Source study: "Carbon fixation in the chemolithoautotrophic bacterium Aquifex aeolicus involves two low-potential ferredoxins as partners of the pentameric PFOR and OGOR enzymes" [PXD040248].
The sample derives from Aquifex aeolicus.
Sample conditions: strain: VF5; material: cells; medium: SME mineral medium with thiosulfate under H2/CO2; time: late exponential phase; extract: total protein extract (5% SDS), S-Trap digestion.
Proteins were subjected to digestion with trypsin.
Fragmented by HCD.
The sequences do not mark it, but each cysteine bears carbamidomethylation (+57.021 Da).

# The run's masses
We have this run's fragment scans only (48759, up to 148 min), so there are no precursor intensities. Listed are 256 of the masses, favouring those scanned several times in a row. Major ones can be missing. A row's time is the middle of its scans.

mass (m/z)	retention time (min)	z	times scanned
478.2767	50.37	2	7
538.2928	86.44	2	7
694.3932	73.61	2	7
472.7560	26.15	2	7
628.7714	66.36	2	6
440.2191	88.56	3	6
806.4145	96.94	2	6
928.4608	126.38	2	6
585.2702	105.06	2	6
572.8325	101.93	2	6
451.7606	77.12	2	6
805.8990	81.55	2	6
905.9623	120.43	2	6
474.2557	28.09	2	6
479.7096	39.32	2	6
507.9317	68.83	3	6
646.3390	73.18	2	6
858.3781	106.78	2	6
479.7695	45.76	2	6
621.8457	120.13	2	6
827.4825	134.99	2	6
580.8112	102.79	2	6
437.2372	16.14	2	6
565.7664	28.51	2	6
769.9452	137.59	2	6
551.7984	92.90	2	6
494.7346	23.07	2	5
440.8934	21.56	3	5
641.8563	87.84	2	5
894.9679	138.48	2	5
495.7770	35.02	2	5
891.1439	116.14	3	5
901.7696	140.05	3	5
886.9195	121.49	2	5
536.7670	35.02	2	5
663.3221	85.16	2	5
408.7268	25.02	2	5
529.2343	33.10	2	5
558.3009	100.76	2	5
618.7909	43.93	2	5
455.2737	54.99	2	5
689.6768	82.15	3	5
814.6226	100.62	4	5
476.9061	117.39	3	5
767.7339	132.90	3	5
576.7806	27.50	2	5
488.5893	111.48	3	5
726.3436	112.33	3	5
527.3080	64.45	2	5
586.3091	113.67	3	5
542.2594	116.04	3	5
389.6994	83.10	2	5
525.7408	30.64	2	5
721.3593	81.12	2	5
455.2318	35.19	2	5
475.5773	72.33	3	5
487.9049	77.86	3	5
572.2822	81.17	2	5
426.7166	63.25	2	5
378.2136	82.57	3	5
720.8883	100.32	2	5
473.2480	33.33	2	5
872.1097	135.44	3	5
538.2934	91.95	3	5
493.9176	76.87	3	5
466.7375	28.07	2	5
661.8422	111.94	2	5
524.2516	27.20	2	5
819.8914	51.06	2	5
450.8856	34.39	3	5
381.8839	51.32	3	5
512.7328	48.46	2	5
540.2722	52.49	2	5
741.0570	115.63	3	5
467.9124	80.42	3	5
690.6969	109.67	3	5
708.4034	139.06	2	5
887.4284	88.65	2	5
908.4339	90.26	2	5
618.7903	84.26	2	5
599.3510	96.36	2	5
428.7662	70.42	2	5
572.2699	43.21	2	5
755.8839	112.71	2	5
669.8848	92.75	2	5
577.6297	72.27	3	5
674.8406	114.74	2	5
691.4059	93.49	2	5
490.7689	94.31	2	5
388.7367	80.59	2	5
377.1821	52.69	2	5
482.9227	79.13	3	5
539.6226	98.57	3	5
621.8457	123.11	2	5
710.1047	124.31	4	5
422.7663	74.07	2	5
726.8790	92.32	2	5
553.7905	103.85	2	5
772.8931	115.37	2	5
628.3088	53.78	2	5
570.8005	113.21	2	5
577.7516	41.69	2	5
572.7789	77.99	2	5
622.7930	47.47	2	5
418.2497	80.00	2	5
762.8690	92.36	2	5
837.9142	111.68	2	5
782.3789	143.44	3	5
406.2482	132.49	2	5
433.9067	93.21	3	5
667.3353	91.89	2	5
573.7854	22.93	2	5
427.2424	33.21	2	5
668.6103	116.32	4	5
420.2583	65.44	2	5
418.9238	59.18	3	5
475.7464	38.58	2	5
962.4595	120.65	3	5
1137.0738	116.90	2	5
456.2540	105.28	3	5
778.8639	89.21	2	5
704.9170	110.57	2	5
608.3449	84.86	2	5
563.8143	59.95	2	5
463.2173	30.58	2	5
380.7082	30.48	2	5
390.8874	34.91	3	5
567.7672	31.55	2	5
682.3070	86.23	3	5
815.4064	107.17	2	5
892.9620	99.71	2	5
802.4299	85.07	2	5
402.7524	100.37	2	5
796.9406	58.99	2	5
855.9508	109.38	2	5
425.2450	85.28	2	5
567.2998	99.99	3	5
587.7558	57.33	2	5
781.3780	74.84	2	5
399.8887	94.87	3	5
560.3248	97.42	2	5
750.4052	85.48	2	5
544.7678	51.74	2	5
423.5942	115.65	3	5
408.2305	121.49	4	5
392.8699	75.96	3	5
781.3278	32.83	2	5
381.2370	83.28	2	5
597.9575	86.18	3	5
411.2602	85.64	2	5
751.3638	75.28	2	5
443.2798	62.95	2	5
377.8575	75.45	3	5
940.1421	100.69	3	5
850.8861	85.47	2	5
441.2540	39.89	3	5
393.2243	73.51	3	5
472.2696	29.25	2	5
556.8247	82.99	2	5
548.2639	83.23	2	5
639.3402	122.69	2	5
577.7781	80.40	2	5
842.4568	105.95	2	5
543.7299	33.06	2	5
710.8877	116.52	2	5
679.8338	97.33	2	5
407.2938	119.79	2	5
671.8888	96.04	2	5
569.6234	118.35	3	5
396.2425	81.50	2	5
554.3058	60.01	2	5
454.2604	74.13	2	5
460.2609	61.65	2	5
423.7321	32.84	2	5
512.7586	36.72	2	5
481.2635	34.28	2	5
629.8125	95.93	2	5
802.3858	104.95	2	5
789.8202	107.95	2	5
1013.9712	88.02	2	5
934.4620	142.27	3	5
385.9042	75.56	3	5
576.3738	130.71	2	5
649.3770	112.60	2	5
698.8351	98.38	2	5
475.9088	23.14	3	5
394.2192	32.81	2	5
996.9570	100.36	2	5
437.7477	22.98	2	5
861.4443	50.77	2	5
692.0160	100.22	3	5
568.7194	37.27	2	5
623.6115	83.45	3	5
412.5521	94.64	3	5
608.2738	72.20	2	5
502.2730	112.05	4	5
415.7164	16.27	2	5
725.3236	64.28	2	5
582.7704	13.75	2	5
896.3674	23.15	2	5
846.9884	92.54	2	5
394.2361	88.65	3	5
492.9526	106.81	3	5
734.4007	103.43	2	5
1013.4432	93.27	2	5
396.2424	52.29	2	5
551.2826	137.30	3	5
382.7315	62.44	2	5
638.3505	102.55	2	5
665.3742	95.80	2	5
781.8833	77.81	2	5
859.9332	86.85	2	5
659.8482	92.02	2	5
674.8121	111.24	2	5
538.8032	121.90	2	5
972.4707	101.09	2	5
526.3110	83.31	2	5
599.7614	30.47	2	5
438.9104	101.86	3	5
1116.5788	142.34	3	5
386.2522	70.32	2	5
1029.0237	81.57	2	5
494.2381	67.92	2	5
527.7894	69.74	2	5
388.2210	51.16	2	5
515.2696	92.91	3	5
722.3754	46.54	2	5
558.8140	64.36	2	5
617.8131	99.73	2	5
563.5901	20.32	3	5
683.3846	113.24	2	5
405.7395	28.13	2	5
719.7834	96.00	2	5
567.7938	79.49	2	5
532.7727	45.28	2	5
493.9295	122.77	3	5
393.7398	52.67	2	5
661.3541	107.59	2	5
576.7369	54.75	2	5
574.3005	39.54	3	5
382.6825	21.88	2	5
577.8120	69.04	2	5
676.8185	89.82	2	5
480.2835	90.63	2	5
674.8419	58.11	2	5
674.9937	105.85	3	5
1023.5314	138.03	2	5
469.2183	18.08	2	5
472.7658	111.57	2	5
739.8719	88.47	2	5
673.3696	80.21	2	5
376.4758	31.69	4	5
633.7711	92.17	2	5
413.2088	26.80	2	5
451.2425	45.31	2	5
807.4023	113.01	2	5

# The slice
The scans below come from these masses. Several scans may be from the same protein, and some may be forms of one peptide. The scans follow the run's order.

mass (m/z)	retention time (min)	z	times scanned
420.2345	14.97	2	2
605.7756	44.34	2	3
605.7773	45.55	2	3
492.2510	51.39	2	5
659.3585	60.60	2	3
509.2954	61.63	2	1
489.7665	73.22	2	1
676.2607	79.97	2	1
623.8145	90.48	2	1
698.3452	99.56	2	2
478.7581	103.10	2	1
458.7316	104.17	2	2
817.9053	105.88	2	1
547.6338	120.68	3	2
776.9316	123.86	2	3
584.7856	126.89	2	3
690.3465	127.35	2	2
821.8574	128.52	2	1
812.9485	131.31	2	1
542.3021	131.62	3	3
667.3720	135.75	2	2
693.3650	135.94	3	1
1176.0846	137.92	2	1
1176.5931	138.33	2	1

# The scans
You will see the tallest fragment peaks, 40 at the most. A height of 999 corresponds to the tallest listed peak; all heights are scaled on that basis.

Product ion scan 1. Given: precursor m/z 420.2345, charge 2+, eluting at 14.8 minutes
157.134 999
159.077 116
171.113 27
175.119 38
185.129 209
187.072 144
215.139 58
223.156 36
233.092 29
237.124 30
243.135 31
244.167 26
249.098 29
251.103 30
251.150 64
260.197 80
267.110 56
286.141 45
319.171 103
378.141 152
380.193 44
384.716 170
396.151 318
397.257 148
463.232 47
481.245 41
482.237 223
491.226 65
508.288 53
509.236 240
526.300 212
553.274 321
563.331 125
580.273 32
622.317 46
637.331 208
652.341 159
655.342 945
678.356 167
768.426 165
Rank 1: ALEEHIK
Probability correct: 99%
Protein: Uncharacterized protein aq_328 (aq_328, O66665)
Annotated peaks: y2 +IK 260.20; y3 +H 397.26; y4 +E 526.30; y5 +E 655.34; y6 +L 768.43; y6^2 384.72; b2 +AL 185.13; b5 +EEH 580.27; y4-H2O 508.29; y5-H2O 637.33; y5-H2O^2 319.17; a2 157.13; LE-CO internal 215.14; HI-CO internal 223.16; LE internal 243.14; EH-H2O internal 249.10; HI internal 251.15; EH internal 267.11; EEH-H2O internal 378.14; EHI internal 380.19; EEH internal 396.15; LEEH internal 509.24

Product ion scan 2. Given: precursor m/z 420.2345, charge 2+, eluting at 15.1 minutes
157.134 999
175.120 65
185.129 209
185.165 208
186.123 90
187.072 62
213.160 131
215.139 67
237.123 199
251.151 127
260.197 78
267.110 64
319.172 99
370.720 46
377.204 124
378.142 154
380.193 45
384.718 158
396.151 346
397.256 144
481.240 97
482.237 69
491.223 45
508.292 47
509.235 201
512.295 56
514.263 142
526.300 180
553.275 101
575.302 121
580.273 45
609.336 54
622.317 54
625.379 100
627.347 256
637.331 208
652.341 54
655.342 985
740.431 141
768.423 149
The same precursor as scan 1 and at about the same time. Shared peaks include scan 1's b2, b5, y2, y3, y4, y5, y6 and y6^2.
Rank 1: ALEEHIK
Probability correct: 99%
Protein: Uncharacterized protein aq_328 (aq_328, O66665)
Annotated peaks: y2 +IK 260.20; y3 +H 397.26; y4 +E 526.30; y5 +E 655.34; y6 +L 768.42; y6^2 384.72; b2 +AL 185.13; b5 +EEH 580.27; y4-H2O 508.29; y5-H2O 637.33; y5-H2O^2 319.17; a2 157.13; HI internal 251.15; EH internal 267.11; EEH-H2O internal 378.14; EHI internal 380.19; EEH internal 396.15; LEEH internal 509.24

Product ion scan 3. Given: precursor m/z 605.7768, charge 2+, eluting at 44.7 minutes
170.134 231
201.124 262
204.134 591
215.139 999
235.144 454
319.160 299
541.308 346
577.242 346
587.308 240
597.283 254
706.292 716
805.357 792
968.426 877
Rank 1: EIYVEEEDGK
Probability correct: 99%
Protein: Uncharacterized protein aq_1176 (aq_1176, O67237)
Annotated peaks: y2 +GK 204.13; y3 +D 319.16; y5 +EE 577.24; y6 +E 706.29; y7 +V 805.36; y8 +Y 968.43; a2 215.14

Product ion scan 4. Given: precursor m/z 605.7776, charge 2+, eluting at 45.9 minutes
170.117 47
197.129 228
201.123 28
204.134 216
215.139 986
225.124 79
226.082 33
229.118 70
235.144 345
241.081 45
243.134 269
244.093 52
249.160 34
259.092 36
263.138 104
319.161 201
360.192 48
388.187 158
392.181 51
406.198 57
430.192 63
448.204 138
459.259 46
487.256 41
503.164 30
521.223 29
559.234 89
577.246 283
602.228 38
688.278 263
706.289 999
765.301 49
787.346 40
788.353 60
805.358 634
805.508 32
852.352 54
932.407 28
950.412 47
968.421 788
The same precursor as scan 3. Recurring here: that scan's y2, y3, y5, y6, y7 and y8.
Rank 1: EIYVEEEDGK
Probability correct: 99%
Protein: Uncharacterized protein aq_1176 (aq_1176, O67237)
Annotated peaks: y2 +GK 204.13; y3 +D 319.16; y4 +E 448.20; y5 +E 577.25; y6 +E 706.29; y7 +V 805.36; y8 +Y 968.42; b2 +EI 243.13; b3 +Y 406.20; y4-H2O 430.19; y5-H2O 559.23; y6-H2O 688.28; y7-H2O 787.35; y8-H2O 950.41; b2-H2O 225.12; b3-H2O 388.19; b4-H2O 487.26; a2 215.14; VE-CO internal 201.12; VE internal 229.12; YV-CO internal 235.14; EE-H2O internal 241.08; EE internal 259.09; YV internal 263.14; YVE internal 392.18; EEED internal 503.16; YVEE internal 521.22

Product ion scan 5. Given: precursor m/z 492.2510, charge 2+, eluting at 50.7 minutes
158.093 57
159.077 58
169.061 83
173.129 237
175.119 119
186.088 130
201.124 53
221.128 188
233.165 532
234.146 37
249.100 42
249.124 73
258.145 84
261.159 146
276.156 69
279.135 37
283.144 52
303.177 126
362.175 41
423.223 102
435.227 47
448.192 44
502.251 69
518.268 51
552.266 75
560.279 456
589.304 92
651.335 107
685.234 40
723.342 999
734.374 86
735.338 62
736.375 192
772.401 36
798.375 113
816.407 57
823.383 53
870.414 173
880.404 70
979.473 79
Rank 1: LFYGAEQR
Probability correct: 99%
Protein: Uncharacterized protein aq_328 (aq_328, O66665)
Annotated peaks: y1 +R 175.12; y2 +Q 303.18; y5 +GAE 560.28; y6 +Y 723.34; y6^2 362.18; y7 +F 870.41; b2 +LF 261.16; y1-NH3 158.09; a2 233.17
Likely co-fragmented peptide: GQM[Oxidation]VEFEK, 2+, precursor 492.23. Ions: b2 186.09; y2 276.16; y3 423.22; y4 552.27; y5 651.34; y6 798.38

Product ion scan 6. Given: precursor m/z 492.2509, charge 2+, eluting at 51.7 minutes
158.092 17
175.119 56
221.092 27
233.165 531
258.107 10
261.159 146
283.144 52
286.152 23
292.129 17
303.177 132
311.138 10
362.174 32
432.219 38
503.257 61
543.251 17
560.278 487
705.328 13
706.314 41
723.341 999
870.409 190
Same precursor as scan 5. Recurring here: scan 5's b2, y1, y2, y5, y6, y6^2 and y7.
Rank 1: LFYGAEQR
Probability correct: 99%
Protein: Uncharacterized protein aq_328 (aq_328, O66665)
Annotated peaks: y1 +R 175.12; y2 +Q 303.18; y3 +E 432.22; y4 +A 503.26; y5 +G 560.28; y6 +Y 723.34; y6^2 362.17; y7 +F 870.41; b2 +LF 261.16; y1-NH3 158.09; y2-NH3 286.15; y5-NH3 543.25; y6-H2O 705.33; y6-NH3 706.31; a2 233.17; YG internal 221.09; EQ internal 258.11; FY-CO internal 283.14; YGA internal 292.13; FY internal 311.14

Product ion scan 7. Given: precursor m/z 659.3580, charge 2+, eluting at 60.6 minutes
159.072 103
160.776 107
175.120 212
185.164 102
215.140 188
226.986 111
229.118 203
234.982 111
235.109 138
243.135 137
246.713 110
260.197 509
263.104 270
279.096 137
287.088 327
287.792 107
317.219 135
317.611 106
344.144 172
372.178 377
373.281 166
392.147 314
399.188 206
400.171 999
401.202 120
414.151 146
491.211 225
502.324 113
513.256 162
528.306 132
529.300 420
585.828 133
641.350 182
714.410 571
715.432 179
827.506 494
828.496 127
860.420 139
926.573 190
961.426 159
Rank 1: FDEVIGKPEGVK
Probability correct: 99%
Protein: tRNA (adenine(58)-N(1))-methyltransferase TrmI (aq_311, O66653)
Annotated peaks: y5 529.30; y7 +GK 714.41; y8 +I 827.51; y9 +V 926.57; y10^2 +E 528.31; y11^2 +D 585.83; b2 +FD 263.10; b3 +E 392.15; b4 +V 491.21; a2 235.11; DEV internal 344.14

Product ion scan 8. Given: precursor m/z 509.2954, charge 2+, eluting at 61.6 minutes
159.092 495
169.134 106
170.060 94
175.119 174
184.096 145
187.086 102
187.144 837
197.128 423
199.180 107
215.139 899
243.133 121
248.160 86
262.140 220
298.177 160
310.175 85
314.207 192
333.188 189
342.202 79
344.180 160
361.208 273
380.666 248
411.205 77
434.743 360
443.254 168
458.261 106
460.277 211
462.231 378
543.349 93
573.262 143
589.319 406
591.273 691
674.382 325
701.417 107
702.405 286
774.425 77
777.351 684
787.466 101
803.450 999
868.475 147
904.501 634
Rank 1: ITTIEVVDK
Probability correct: 99%
Protein: Uncharacterized protein aq_1176 (aq_1176, O67237)
Annotated peaks: y2 +DK 262.14; y3 +V 361.21; y4 +V 460.28; y5 +E 589.32; y6 +I 702.41; y7 +T 803.45; y8 +T 904.50; b2 +IT 215.14; y3-NH3 344.18; y4-NH3 443.25; b2-H2O 197.13; b3-H2O 298.18; a2 187.14; IEV internal 342.20
Likely co-fragmented peptide: ELWEETGR, 2+, precursor 510.24. Ions: y1 175.12; b2 243.13; y3 333.19; y4 462.23; y5 591.27; y6 777.35

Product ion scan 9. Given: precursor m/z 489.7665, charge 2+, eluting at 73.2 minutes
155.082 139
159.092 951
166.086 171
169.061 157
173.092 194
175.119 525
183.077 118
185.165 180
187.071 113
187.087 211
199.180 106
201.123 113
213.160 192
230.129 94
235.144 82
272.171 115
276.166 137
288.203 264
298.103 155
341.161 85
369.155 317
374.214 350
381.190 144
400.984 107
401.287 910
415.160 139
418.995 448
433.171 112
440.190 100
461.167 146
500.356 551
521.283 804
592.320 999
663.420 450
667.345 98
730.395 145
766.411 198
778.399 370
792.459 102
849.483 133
Rank 1: EGEYVLIR
Probability correct: 99%
Protein: tRNA (adenine(58)-N(1))-methyltransferase TrmI (aq_311, O66653)
Annotated peaks: y1 +R 175.12; y2 +I 288.20; y3 +L 401.29; y4 +V 500.36; y5 +Y 663.42; y6 +E 792.46; y7 +G 849.48; b2 +EG 187.07; b2-H2O 169.06; b3-H2O 298.10; b4-H2O 461.17
Likely co-fragmented peptide: EAWAFAQR, 2+, precursor 489.74. Ions: y3 374.21; y4 521.28; y5 592.32; y6 778.40

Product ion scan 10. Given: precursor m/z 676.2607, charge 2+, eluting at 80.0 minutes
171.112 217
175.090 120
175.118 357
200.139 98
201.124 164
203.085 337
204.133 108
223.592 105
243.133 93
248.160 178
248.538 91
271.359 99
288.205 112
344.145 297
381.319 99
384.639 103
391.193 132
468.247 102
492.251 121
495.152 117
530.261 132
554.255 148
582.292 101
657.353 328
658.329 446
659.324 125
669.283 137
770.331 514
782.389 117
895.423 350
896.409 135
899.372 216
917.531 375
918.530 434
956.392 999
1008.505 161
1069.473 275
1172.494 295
Rank 1: no reliable match

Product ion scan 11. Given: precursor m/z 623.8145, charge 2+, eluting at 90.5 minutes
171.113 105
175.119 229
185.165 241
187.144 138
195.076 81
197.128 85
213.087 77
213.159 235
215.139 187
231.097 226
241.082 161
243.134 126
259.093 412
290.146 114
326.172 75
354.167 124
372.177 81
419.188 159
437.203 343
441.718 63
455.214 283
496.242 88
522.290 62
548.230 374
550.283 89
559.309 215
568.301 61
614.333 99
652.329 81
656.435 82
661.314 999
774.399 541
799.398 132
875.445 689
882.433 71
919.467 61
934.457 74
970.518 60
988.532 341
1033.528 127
Rank 1: EELTILEEDR
Probability correct: 99%
Protein: Serine aminopeptidase S33 domain-containing protein (aq_1571, O67515)
Annotated peaks: y1 +R 175.12; y2 +D 290.15; y3 +E 419.19; y4 +E 548.23; y5 +L 661.31; y6 +I 774.40; y7 +T 875.45; y8 +L 988.53; b2 +EE 259.09; b3 +L 372.18; y8-H2O 970.52; y9-H2O^2 550.28; b2-H2O 241.08; b3-H2O 354.17; b4-H2O 455.21; b5-H2O 568.30; a2 231.10; LT-CO internal 187.14; LT-H2O internal 197.13; LT internal 215.14; EL internal 243.13

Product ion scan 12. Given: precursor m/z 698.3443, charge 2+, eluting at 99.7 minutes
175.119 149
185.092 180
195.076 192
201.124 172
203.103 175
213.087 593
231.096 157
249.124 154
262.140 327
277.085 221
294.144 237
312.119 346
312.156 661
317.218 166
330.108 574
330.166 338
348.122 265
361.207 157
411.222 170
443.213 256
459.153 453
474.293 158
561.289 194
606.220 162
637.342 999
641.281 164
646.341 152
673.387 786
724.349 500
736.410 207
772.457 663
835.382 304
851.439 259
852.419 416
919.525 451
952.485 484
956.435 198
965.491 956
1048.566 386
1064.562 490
Rank 1: EAM[Oxidation]EFVAQIVDK
Probability correct: 99%
Protein: Uncharacterized protein aq_328 (aq_328, O66665)
Annotated peaks: y2 +DK 262.14; y3 +V 361.21; y4 +I 474.29; y6 +AQ 673.39; y7 +V 772.46; y8 +F 919.53; y9 +E 1048.57; b3 +EAM[Oxidation] 348.12; b3-H2O 330.11; b4-H2O 459.15; b5-H2O 606.22
Likely co-fragmented peptide: ETVVLQYDELGK, 2+, precursor 697.36. Ions: b2 231.10; y3 317.22; b3 330.17; y5 561.29; y6 724.35; y8 965.49; y9 1064.56

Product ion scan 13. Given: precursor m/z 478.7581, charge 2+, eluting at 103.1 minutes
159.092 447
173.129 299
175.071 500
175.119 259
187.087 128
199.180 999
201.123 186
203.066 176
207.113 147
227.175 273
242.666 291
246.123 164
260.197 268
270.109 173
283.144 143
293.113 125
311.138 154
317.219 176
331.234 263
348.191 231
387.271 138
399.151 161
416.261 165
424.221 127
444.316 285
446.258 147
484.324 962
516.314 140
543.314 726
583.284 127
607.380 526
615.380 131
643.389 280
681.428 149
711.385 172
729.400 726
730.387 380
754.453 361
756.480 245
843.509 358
Rank 1: DSFYIALK
Probability correct: 90%
Protein: tRNA (adenine(58)-N(1))-methyltransferase TrmI (aq_311, O66653)
Annotated peaks: y2 +LK 260.20; y3 +A 331.23; y4 +I 444.32; y5 +Y 607.38; y6 +F 754.45; b2 +DS 203.07; a2 175.07; YIA internal 348.19; FYI internal 424.22

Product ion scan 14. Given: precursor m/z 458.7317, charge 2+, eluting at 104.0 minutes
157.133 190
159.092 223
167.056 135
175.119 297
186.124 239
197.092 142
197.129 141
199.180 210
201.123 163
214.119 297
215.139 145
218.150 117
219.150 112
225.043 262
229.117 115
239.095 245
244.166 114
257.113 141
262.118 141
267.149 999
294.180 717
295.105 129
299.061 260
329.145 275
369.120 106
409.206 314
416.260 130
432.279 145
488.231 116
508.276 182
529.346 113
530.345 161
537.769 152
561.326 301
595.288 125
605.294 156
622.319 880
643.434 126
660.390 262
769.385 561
Rank 1: FFNVDFK
Probability correct: 99%
Protein: tRNA (adenine(58)-N(1))-methyltransferase TrmI (aq_311, O66653)
Annotated peaks: y2 +FK 294.18; y3 +D 409.21; y4 +V 508.28; y5 +N 622.32; y6 +F 769.39; y5-NH3 605.29; a2 267.15; NVD internal 329.15

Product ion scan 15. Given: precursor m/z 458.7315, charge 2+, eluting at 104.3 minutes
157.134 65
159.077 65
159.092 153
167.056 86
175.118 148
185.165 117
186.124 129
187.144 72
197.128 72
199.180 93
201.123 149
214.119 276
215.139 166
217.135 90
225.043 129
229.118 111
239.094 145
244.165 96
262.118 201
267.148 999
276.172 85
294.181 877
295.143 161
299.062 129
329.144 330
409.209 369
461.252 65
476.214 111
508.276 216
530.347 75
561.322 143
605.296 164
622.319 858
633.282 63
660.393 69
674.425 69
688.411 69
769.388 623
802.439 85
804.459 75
The same precursor as scan 14 and at about the same time. Shared peaks include scan 14's y2, y3, y4, y5 and y6.
Rank 1: FFNVDFK
Probability correct: 99%
Protein: tRNA (adenine(58)-N(1))-methyltransferase TrmI (aq_311, O66653)
Annotated peaks: y2 +FK 294.18; y3 +D 409.21; y4 +V 508.28; y5 +N 622.32; y6 +F 769.39; b2 +FF 295.14; y2-H2O 276.17; y5-NH3 605.30; a2 267.15; NV-CO internal 186.12; NV internal 214.12; FN internal 262.12; NVD internal 329.14; FNVD internal 476.21

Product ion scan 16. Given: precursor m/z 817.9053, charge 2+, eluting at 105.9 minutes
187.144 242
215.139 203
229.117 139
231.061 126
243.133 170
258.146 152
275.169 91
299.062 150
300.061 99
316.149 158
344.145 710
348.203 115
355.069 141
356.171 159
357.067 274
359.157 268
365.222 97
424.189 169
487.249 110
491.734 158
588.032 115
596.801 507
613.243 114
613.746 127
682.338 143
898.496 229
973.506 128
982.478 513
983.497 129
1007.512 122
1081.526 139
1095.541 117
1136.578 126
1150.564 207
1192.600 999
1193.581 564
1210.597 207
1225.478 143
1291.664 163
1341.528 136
Rank 1: DDIVPIHYSETFAK
Probability correct: 99%
Protein: Serine aminopeptidase S33 domain-containing protein (aq_1571, O67515)
Annotated peaks: y3 +FAK 365.22; y6 +SET 682.34; y8^2 +HY 491.73; y9 +I 1095.54; y10 +P 1192.60; y10^2 596.80; y11 +V 1291.66; b2 +DD 231.06; b3 +I 344.15; a3 316.15; DI internal 229.12; PIH internal 348.20

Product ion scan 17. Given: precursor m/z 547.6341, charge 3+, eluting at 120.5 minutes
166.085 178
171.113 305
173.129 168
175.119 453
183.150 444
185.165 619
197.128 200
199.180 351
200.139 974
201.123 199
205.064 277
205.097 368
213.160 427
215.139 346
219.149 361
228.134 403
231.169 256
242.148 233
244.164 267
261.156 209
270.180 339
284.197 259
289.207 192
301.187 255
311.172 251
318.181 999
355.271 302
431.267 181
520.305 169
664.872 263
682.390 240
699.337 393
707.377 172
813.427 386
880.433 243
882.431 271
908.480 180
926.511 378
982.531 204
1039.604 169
Rank 1: NIM[Oxidation]GGLLLMHADVIK
Probability correct: 90%
Protein: Uncharacterized protein aq_328 (aq_328, O66665)
Annotated peaks: y6 682.39; y7 +M 813.43; y8 +L 926.51; y9 +L 1039.60; y9^2 520.31; y13^2 707.38; b2 +NI 228.13; b3-CH4SO 311.17; a2 200.14; GLL internal 284.20

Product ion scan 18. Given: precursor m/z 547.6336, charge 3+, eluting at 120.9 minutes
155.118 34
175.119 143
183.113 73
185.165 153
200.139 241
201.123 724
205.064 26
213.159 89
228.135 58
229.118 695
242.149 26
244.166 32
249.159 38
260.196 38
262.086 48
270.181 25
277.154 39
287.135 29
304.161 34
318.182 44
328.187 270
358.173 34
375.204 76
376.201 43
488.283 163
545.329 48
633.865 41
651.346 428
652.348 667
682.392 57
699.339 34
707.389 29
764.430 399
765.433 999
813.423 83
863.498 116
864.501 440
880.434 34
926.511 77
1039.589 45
Same precursor as scan 17 and at about the same time. The peaks in common include scan 17's b2, y6, y7, y8, y9 and y13^2.
Rank 1: NIM[Oxidation]GGLLLMHADVIK
Probability correct: 90%
Protein: Uncharacterized protein aq_328 (aq_328, O66665)
Annotated peaks: y2 +IK 260.20; y5 +ADV 545.33; y6 +H 682.39; y7 +M 813.42; y8 +L 926.51; y9 +L 1039.59; y12^2 +GGL 633.87; y13^2 +M[Oxidation] 707.39; b2 +NI 228.14; a2 200.14
Likely co-fragmented peptide: DLVIYLAER, 2+, precursor 546.31. Ions: y1 175.12; b2 229.12; y2 304.16; b3 328.19; y4 488.28; y5 651.35; y6 764.43; y7 863.50

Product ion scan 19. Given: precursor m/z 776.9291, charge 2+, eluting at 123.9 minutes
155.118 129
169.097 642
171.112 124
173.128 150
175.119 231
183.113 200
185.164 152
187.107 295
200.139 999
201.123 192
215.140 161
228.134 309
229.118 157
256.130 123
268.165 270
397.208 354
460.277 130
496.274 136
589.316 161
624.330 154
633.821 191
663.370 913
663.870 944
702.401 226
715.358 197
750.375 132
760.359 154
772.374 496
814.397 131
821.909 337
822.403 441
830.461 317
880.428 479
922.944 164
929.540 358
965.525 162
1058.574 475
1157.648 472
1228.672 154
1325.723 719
Rank 1: NLPAVEVQLEVVDK
Probability correct: 99%
Protein: Uncharacterized protein aq_1176 (aq_1176, O67237)
Annotated peaks: y4 460.28; y5 +E 589.32; y6 +L 702.40; y7 +Q 830.46; y8 +V 929.54; y9 +E 1058.57; y10 +V 1157.65; y11 +A 1228.67; y12 +P 1325.72; y12^2 663.37; b2 +NL 228.13; b6 624.33; a2 200.14; PA internal 169.10; AV internal 171.11; VE-CO internal 201.12; VE internal 229.12; PAV internal 268.17; PAVE internal 397.21; PAVEV internal 496.27; y12^2 iso1 663.87

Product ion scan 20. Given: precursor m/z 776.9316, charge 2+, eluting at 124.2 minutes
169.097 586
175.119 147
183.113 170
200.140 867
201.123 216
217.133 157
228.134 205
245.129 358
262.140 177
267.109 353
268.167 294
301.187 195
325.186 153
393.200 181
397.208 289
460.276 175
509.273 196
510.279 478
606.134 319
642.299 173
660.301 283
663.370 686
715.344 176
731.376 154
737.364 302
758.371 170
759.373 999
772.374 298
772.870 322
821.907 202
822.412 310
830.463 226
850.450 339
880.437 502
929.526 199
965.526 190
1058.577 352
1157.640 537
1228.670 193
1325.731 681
The same precursor as scan 19 and at about the same time. Recurring here: scan 19's y4, y7, y8, y9, y10, y11, y12 and y12^2.
Rank 1: NLPAVEVQLEVVDK
Probability correct: 99%
Protein: Uncharacterized protein aq_1176 (aq_1176, O67237)
Annotated peaks: y2 +DK 262.14; y4 +VV 460.28; y7 +QLE 830.46; y8 +V 929.53; y9 +E 1058.58; y10 +V 1157.64; y11 +A 1228.67; y12 +P 1325.73; y12^2 663.37; b2 +NL 228.13; b3 +P 325.19; a2 200.14; PAV internal 268.17; PAVE internal 397.21

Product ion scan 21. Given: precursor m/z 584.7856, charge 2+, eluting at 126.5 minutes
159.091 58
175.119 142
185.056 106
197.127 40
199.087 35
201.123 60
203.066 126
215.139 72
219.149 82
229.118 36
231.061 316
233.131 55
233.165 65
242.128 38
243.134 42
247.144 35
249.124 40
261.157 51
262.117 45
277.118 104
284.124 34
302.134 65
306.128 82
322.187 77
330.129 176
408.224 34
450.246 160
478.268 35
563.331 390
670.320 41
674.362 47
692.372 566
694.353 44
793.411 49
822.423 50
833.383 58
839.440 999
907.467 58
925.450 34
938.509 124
Rank 1: DDVFEIQFR
Probability correct: 99%
Protein: Uncharacterized protein aq_1176 (aq_1176, O67237)
Annotated peaks: y1 +R 175.12; y2 +F 322.19; y3 +Q 450.25; y4 +I 563.33; y5 +E 692.37; y6 +F 839.44; y7 +V 938.51; b2 +DD 231.06; b3 +V 330.13; y5-H2O 674.36; a2 203.07; a3 302.13; EI-CO internal 215.14; VF-CO internal 219.15; EI internal 243.13; VF internal 247.14; FE-CO internal 249.12; FE internal 277.12

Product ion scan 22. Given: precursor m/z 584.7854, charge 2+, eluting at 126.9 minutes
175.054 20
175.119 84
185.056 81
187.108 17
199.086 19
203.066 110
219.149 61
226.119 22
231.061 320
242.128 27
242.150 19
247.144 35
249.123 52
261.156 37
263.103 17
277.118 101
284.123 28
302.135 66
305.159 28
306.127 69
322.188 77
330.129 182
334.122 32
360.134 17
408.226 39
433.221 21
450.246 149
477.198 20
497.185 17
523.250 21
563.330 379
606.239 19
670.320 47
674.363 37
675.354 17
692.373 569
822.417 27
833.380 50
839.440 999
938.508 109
The same precursor as scan 21 and at about the same time. Recurring here: that scan's b3, y1, y2, y3, y4, y5, y6 and y7.
Rank 1: DDVFEIQFR
Probability correct: 99%
Protein: Uncharacterized protein aq_1176 (aq_1176, O67237)
Annotated peaks: y1 +R 175.12; y2 +F 322.19; y3 +Q 450.25; y4 +I 563.33; y5 +E 692.37; y6 +F 839.44; y7 +V 938.51; b2 +DD 231.06; b3 +V 330.13; b4 +F 477.20; b5 +E 606.24; y2-NH3 305.16; y3-NH3 433.22; y5-H2O 674.36; y6-NH3 822.42; a2 203.07; a3 302.14; VF-CO internal 219.15; IQ internal 242.15; VF internal 247.14; FE-CO internal 249.12; FE internal 277.12
Likely co-fragmented peptide: M[Oxidation]WYFDFNK, 2+, precursor 583.75. Ions: y2 261.16; b2 334.12; y3 408.23; b3 497.19; y4 523.25; y5 670.32; y6 833.38

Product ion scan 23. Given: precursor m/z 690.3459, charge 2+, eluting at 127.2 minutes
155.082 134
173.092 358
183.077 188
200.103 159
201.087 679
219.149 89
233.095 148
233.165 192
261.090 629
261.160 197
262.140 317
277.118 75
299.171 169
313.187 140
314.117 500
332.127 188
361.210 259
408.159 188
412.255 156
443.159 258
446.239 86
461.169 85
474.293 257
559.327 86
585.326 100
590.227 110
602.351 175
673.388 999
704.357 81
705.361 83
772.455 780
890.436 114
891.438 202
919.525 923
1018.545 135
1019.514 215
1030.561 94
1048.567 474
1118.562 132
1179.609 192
Against scan 12, this peptide measures about 16.00 Da lighter. Recurring here: scan 12's y2, y3, y4, y6, y7, y8 and y9. Shifted by that mass: scan 12's b3 to 332.13.
Rank 1: EAMEFVAQIVDK
Probability correct: 99%
Protein: Uncharacterized protein aq_328 (aq_328, O66665)
Annotated peaks: y2 +DK 262.14; y3 +V 361.21; y4 +I 474.29; y5 +Q 602.35; y6 +A 673.39; y7 +V 772.46; y8 +F 919.53; y9 +E 1048.57; y10 +M 1179.61; b2 +EA 201.09; b3 +M 332.13; b4 +E 461.17; b10 1118.56; y5-NH3 585.33; y9-H2O 1030.56; b2-H2O 183.08; b3-H2O 314.12; b4-H2O 443.16; b5-H2O 590.23; a2 173.09; AQ internal 200.10; ME-CO internal 233.10; ME internal 261.09; EF internal 277.12; VAQ internal 299.17; AQI internal 313.19; MEF internal 408.16; VAQI internal 412.26; FVAQ internal 446.24

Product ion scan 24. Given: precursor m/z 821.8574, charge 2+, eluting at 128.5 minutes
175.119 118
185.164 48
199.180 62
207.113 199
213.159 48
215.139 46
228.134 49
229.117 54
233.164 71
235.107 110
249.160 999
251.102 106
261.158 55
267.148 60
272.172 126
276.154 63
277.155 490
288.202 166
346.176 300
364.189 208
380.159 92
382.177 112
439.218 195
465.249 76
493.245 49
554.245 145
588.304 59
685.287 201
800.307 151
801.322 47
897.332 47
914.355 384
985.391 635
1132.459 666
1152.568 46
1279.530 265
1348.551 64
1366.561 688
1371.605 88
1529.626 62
Rank 1: LYSFFANDMDYEK
Probability correct: 99%
Protein: Serine aminopeptidase S33 domain-containing protein (aq_1571, O67515)
Annotated peaks: y2 +EK 276.15; y3 +Y 439.22; y4 +D 554.25; y5 +M 685.29; y6 +D 800.31; y7 +N 914.36; y8 +A 985.39; y9 +F 1132.46; y10 +F 1279.53; y11 +S 1366.56; y12 +Y 1529.63; b2 +LY 277.16; b3 +S 364.19; y7-NH3 897.33; y11-H2O 1348.55; b3-H2O 346.18; b4-H2O 493.25; a2 249.16; SF-CO internal 207.11; SF internal 235.11; YS internal 251.10; SFF internal 382.18

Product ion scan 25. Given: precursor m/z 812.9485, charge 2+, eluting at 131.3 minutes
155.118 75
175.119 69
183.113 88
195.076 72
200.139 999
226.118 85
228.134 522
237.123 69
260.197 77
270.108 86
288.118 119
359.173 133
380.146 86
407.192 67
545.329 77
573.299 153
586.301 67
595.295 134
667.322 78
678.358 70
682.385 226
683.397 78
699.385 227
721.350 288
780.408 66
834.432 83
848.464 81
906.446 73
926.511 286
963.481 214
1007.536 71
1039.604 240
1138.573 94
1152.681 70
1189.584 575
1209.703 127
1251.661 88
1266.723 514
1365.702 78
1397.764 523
Relative to scan 18, the neutral mass is about 16.00 Da lighter. The peaks in common include that scan's b2, y2, y5, y6, y8 and y9.
Rank 1: NIMGGLLLMHADVIK
Probability correct: 99%
Protein: Uncharacterized protein aq_328 (aq_328, O66665)
Annotated peaks: y2 +IK 260.20; y5 +ADV 545.33; y6 +H 682.39; y8 +LM 926.51; y9 +L 1039.60; y10 +L 1152.68; y11 +G 1209.70; y12 +G 1266.72; y13 +M 1397.76; b2 +NI 228.13; b3 +M 359.17; b6 +GGL 586.30; b7 +L 699.39; b13 1365.70; a2 200.14
Likely co-fragmented peptide: ETGFPEDAVQFIDR, 2+, precursor 812.39. Ions: y1 175.12; b3 288.12; y5 678.36; y7 848.46; y10 1189.58

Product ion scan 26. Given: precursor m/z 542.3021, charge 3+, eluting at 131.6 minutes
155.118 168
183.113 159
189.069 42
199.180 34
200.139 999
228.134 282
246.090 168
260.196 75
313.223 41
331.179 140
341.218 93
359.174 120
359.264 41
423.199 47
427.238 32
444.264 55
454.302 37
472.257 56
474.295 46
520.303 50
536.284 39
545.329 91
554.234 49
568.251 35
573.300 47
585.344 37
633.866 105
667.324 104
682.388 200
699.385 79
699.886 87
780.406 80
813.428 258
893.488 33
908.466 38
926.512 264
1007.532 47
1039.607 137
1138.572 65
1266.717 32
The same neutral mass as scan 25, in a different charge state and at about the same time. Shared peaks include scan 25's b2, b3, b7, y2, y5, y6, y8 and y12.
Rank 1: NIMGGLLLMHADVIK
Probability correct: 99%
Protein: Uncharacterized protein aq_328 (aq_328, O66665)
Annotated peaks: y2 +IK 260.20; y3 +V 359.26; y4 +D 474.30; y5 +A 545.33; y6 +H 682.39; y7 +M 813.43; y8 +L 926.51; y9^2 +L 520.30; y12 +GGL 1266.72; y12^2 633.87; b2 +NI 228.13; b3 +M 359.17; b7 699.39; a2 200.14; a3 331.18; MG internal 189.07; MGG internal 246.09; GGLL internal 341.22; HADV internal 423.20

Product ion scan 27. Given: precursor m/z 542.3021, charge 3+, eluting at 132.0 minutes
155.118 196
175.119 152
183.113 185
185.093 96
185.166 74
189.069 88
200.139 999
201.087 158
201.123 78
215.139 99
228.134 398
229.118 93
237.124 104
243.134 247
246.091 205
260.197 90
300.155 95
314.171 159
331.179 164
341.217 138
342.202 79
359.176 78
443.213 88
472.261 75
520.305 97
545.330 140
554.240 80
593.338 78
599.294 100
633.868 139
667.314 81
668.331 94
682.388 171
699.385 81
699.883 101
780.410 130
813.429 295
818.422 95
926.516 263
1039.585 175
The same precursor as scan 26 and at about the same time. The peaks in common include that scan's b7, y2, y5, y6, y7, y8, y9^2 and y12^2.
Rank 1: NIMGGLLLMHADVIK
Probability correct: 99%
Protein: Uncharacterized protein aq_328 (aq_328, O66665)
Annotated peaks: y2 +IK 260.20; y5 +ADV 545.33; y6 +H 682.39; y7 +M 813.43; y8 +L 926.52; y9^2 +L 520.31; y12^2 +GGL 633.87; b2 +NI 228.13; b3 +M 359.18; b7 699.39; a2 200.14; a3 331.18; MG internal 189.07; MGG internal 246.09; GGLL internal 341.22

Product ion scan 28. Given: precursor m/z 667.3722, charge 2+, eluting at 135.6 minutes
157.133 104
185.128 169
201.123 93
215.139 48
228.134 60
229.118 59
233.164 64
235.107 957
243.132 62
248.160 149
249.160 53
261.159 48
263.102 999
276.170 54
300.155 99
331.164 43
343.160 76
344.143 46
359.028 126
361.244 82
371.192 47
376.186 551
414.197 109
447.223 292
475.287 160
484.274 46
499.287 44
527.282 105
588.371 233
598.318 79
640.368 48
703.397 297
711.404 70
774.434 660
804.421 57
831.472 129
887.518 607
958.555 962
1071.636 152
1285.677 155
Rank 1: DFIALADLNITK
Probability correct: 99%
Protein: Uncharacterized protein aq_328 (aq_328, O66665)
Annotated peaks: y2 +TK 248.16; y3 +I 361.24; y4 +N 475.29; y5 +L 588.37; y6 +D 703.40; y7 +A 774.43; y8 +L 887.52; y9 +A 958.56; y10 +I 1071.64; b2 +DF 263.10; b3 +I 376.19; b4 +A 447.22; a2 235.11; IA-CO internal 157.13; IA internal 185.13; DL-CO internal 201.12; IT internal 215.14; LN internal 228.13; DL internal 229.12; FI-CO internal 233.16; FI internal 261.16; LAD internal 300.16; DLN internal 343.16; ALAD internal 371.19; ADLN internal 414.20

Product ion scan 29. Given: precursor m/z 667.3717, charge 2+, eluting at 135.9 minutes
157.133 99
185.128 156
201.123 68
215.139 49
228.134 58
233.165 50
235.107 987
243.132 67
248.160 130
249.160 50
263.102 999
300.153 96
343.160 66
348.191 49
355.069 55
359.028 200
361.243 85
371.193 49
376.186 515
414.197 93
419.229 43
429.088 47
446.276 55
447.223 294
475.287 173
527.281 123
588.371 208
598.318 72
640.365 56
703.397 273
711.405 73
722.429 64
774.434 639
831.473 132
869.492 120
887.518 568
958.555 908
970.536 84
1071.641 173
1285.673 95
The same precursor as scan 28 and at about the same time. The peaks in common include that scan's y3, y4, y5, y6, y7, y8, y9 and y10.
Rank 1: DFIALADLNITK
Probability correct: 99%
Protein: Uncharacterized protein aq_328 (aq_328, O66665)
Annotated peaks: y2 +TK 248.16; y3 +I 361.24; y4 +N 475.29; y5 +L 588.37; y6 +D 703.40; y7 +A 774.43; y8 +L 887.52; y9 +A 958.56; y10 +I 1071.64; b2 +DF 263.10; b3 +I 376.19; b4 +A 447.22; a2 235.11; a3 348.19; a4 419.23; IA-CO internal 157.13; IA internal 185.13; IT internal 215.14; LN internal 228.13; LAD internal 300.15; DLN internal 343.16; ALAD internal 371.19; ADLN internal 414.20

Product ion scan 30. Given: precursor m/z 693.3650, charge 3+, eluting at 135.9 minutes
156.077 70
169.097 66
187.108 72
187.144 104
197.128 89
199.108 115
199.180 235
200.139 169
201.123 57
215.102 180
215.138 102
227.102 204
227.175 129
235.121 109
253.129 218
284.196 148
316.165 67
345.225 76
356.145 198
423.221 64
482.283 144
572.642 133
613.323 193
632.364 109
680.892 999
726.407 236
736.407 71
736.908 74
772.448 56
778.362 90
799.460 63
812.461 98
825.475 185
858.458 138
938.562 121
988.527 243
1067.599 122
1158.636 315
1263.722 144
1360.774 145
Rank 1: VDFPEEPPVEIVIMHGIR picked at isotope +1
Probability correct: 99%
Protein: Serine aminopeptidase S33 domain-containing protein (aq_1571, O67515)
Annotated peaks: y3 +GIR 345.23; y4 +H 482.28; y5 +M 613.32; y6 +I 726.41; y7 +V 825.48; y8 +I 938.56; y9 +E 1067.60; y11 +PV 1263.72; y11^2 632.36; y12 +P 1360.77; y12^2 680.89; y15^2 +PEE 858.46; y15^3 572.64; b2 +VD 215.10; y13-H2O^2 736.41; a2 187.11; PV internal 197.13; PE-CO internal 199.11; PE internal 227.10; PEE internal 356.15; EPPV internal 423.22; y13-H2O^2 iso1 736.91

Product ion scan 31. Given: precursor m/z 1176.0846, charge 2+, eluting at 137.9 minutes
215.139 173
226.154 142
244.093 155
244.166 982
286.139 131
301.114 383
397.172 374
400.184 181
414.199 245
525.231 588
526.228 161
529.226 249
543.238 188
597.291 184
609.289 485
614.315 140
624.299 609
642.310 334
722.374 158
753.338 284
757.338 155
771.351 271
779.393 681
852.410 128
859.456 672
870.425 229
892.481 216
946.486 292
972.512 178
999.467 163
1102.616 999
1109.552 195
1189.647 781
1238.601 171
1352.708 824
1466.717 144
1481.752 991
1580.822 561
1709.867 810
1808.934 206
Rank 1: EIGDQVEVEYSPLLGLSYDPK
Probability correct: 99%
Protein: Uncharacterized protein aq_1176 (aq_1176, O67237)
Annotated peaks: y2 +PK 244.17; y5 +SYD 609.29; y6 +L 722.37; y7 +G 779.39; y8 +L 892.48; y10 +PL 1102.62; y11 +S 1189.65; y12 +Y 1352.71; y13 +E 1481.75; y14 +V 1580.82; y15 +E 1709.87; y16 +V 1808.93; b5 543.24; b6 +V 642.31; b7 +E 771.35; b8 +V 870.43; b9 +E 999.47; y2-H2O 226.15; b4-H2O 397.17; b5-H2O 525.23; b6-H2O 624.30; b7-H2O 753.34; b8-H2O 852.41; a2 215.14; a6 614.32; DQ internal 244.09; IGD internal 286.14; GDQ internal 301.11; GDQV internal 400.18; IGDQ internal 414.20

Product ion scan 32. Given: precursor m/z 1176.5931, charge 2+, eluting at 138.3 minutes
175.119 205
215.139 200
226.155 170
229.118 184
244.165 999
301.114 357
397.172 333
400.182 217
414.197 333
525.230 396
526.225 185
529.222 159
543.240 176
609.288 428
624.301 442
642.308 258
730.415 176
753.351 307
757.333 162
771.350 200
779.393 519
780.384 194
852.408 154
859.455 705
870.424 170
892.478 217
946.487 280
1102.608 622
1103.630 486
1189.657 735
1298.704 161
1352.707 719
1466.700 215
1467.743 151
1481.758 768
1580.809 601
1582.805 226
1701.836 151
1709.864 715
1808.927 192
Rank 1: EIGDQVEVEYSPLLGLSYDPK picked at isotope +1
Probability correct: 99%
Protein: Uncharacterized protein aq_1176 (aq_1176, O67237)
Annotated peaks: y2 +PK 244.17; y5 +SYD 609.29; y7 +GL 779.39; y8 +L 892.48; y10 +PL 1102.61; y11 +S 1189.66; y12 +Y 1352.71; y13 +E 1481.76; y14 +V 1580.81; y15 +E 1709.86; y16 +V 1808.93; b5 543.24; b6 +V 642.31; b7 +E 771.35; b8 +V 870.42; y2-H2O 226.16; b4-H2O 397.17; b5-H2O 525.23; b6-H2O 624.30; b8-H2O 852.41; a2 215.14; VE internal 229.12; GDQ internal 301.11; GDQV internal 400.18; IGDQ internal 414.20

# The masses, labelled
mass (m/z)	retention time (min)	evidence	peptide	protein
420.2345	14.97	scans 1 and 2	ALEEHIK	aq_328
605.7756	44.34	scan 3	EIYVEEEDGK	aq_1176
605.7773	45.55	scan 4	EIYVEEEDGK	aq_1176
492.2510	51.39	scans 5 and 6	LFYGAEQR	aq_328
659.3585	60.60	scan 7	FDEVIGKPEGVK	tRNA (adenine(58)-N(1))-methyltransferase TrmI (O66653)
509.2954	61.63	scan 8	ITTIEVVDK	aq_1176
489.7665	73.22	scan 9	EGEYVLIR	tRNA (adenine(58)-N(1))-methyltransferase TrmI (O66653)
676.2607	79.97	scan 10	not assigned	-
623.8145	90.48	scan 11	EELTILEEDR	Serine aminopeptidase S33 domain-containing protein (O67515)
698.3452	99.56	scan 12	EAM[Oxidation]EFVAQIVDK	aq_328
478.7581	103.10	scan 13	DSFYIALK	tRNA (adenine(58)-N(1))-methyltransferase TrmI (O66653)
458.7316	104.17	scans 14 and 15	FFNVDFK	tRNA (adenine(58)-N(1))-methyltransferase TrmI (O66653)
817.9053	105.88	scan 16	DDIVPIHYSETFAK	Serine aminopeptidase S33 domain-containing protein (O67515)
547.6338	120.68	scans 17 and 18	NIM[Oxidation]GGLLLMHADVIK	aq_328
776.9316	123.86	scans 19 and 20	NLPAVEVQLEVVDK	aq_1176
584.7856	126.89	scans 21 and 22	DDVFEIQFR	aq_1176
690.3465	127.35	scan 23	EAMEFVAQIVDK	aq_328
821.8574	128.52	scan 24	LYSFFANDMDYEK	Serine aminopeptidase S33 domain-containing protein (O67515)
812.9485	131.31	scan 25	NIMGGLLLMHADVIK	aq_328
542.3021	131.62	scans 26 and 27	NIMGGLLLMHADVIK	aq_328
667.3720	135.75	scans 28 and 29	DFIALADLNITK	aq_328
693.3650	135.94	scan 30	VDFPEEPPVEIVIMHGIR picked at isotope +1	Serine aminopeptidase S33 domain-containing protein (O67515)
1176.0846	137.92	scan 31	EIGDQVEVEYSPLLGLSYDPK	aq_1176
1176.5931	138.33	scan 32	EIGDQVEVEYSPLLGLSYDPK picked at isotope +1	aq_1176

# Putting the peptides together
- Scans 1, 2, 5, 6, 12, 17, 18, 23, 25, 26, 27, 28 and 29: 5 peptides of Uncharacterized protein aq_328 (aq_328, O66665). These scans cover residues 63-70, 77-95, 133-147 and 158-169 of its 171 residues.
- Scans 3, 4, 8, 19, 20, 21, 22, 31 and 32: 5 peptides of Uncharacterized protein aq_1176 (aq_1176, O67237). These scans cover residues 21-64 and 76-94 of its 111 residues.
- Scans 7, 9, 13, 14 and 15: 4 peptides of tRNA (adenine(58)-N(1))-methyltransferase TrmI (aq_311, O66653). These scans cover residues 6-13, 38-49, 79-86 and 144-150 of its 248 residues.
- Scans 11, 16, 24 and 30: 4 peptides of Serine aminopeptidase S33 domain-containing protein (aq_1571, O67515). These scans cover residues 40-52, 133-142 and 167-198 of its 226 residues.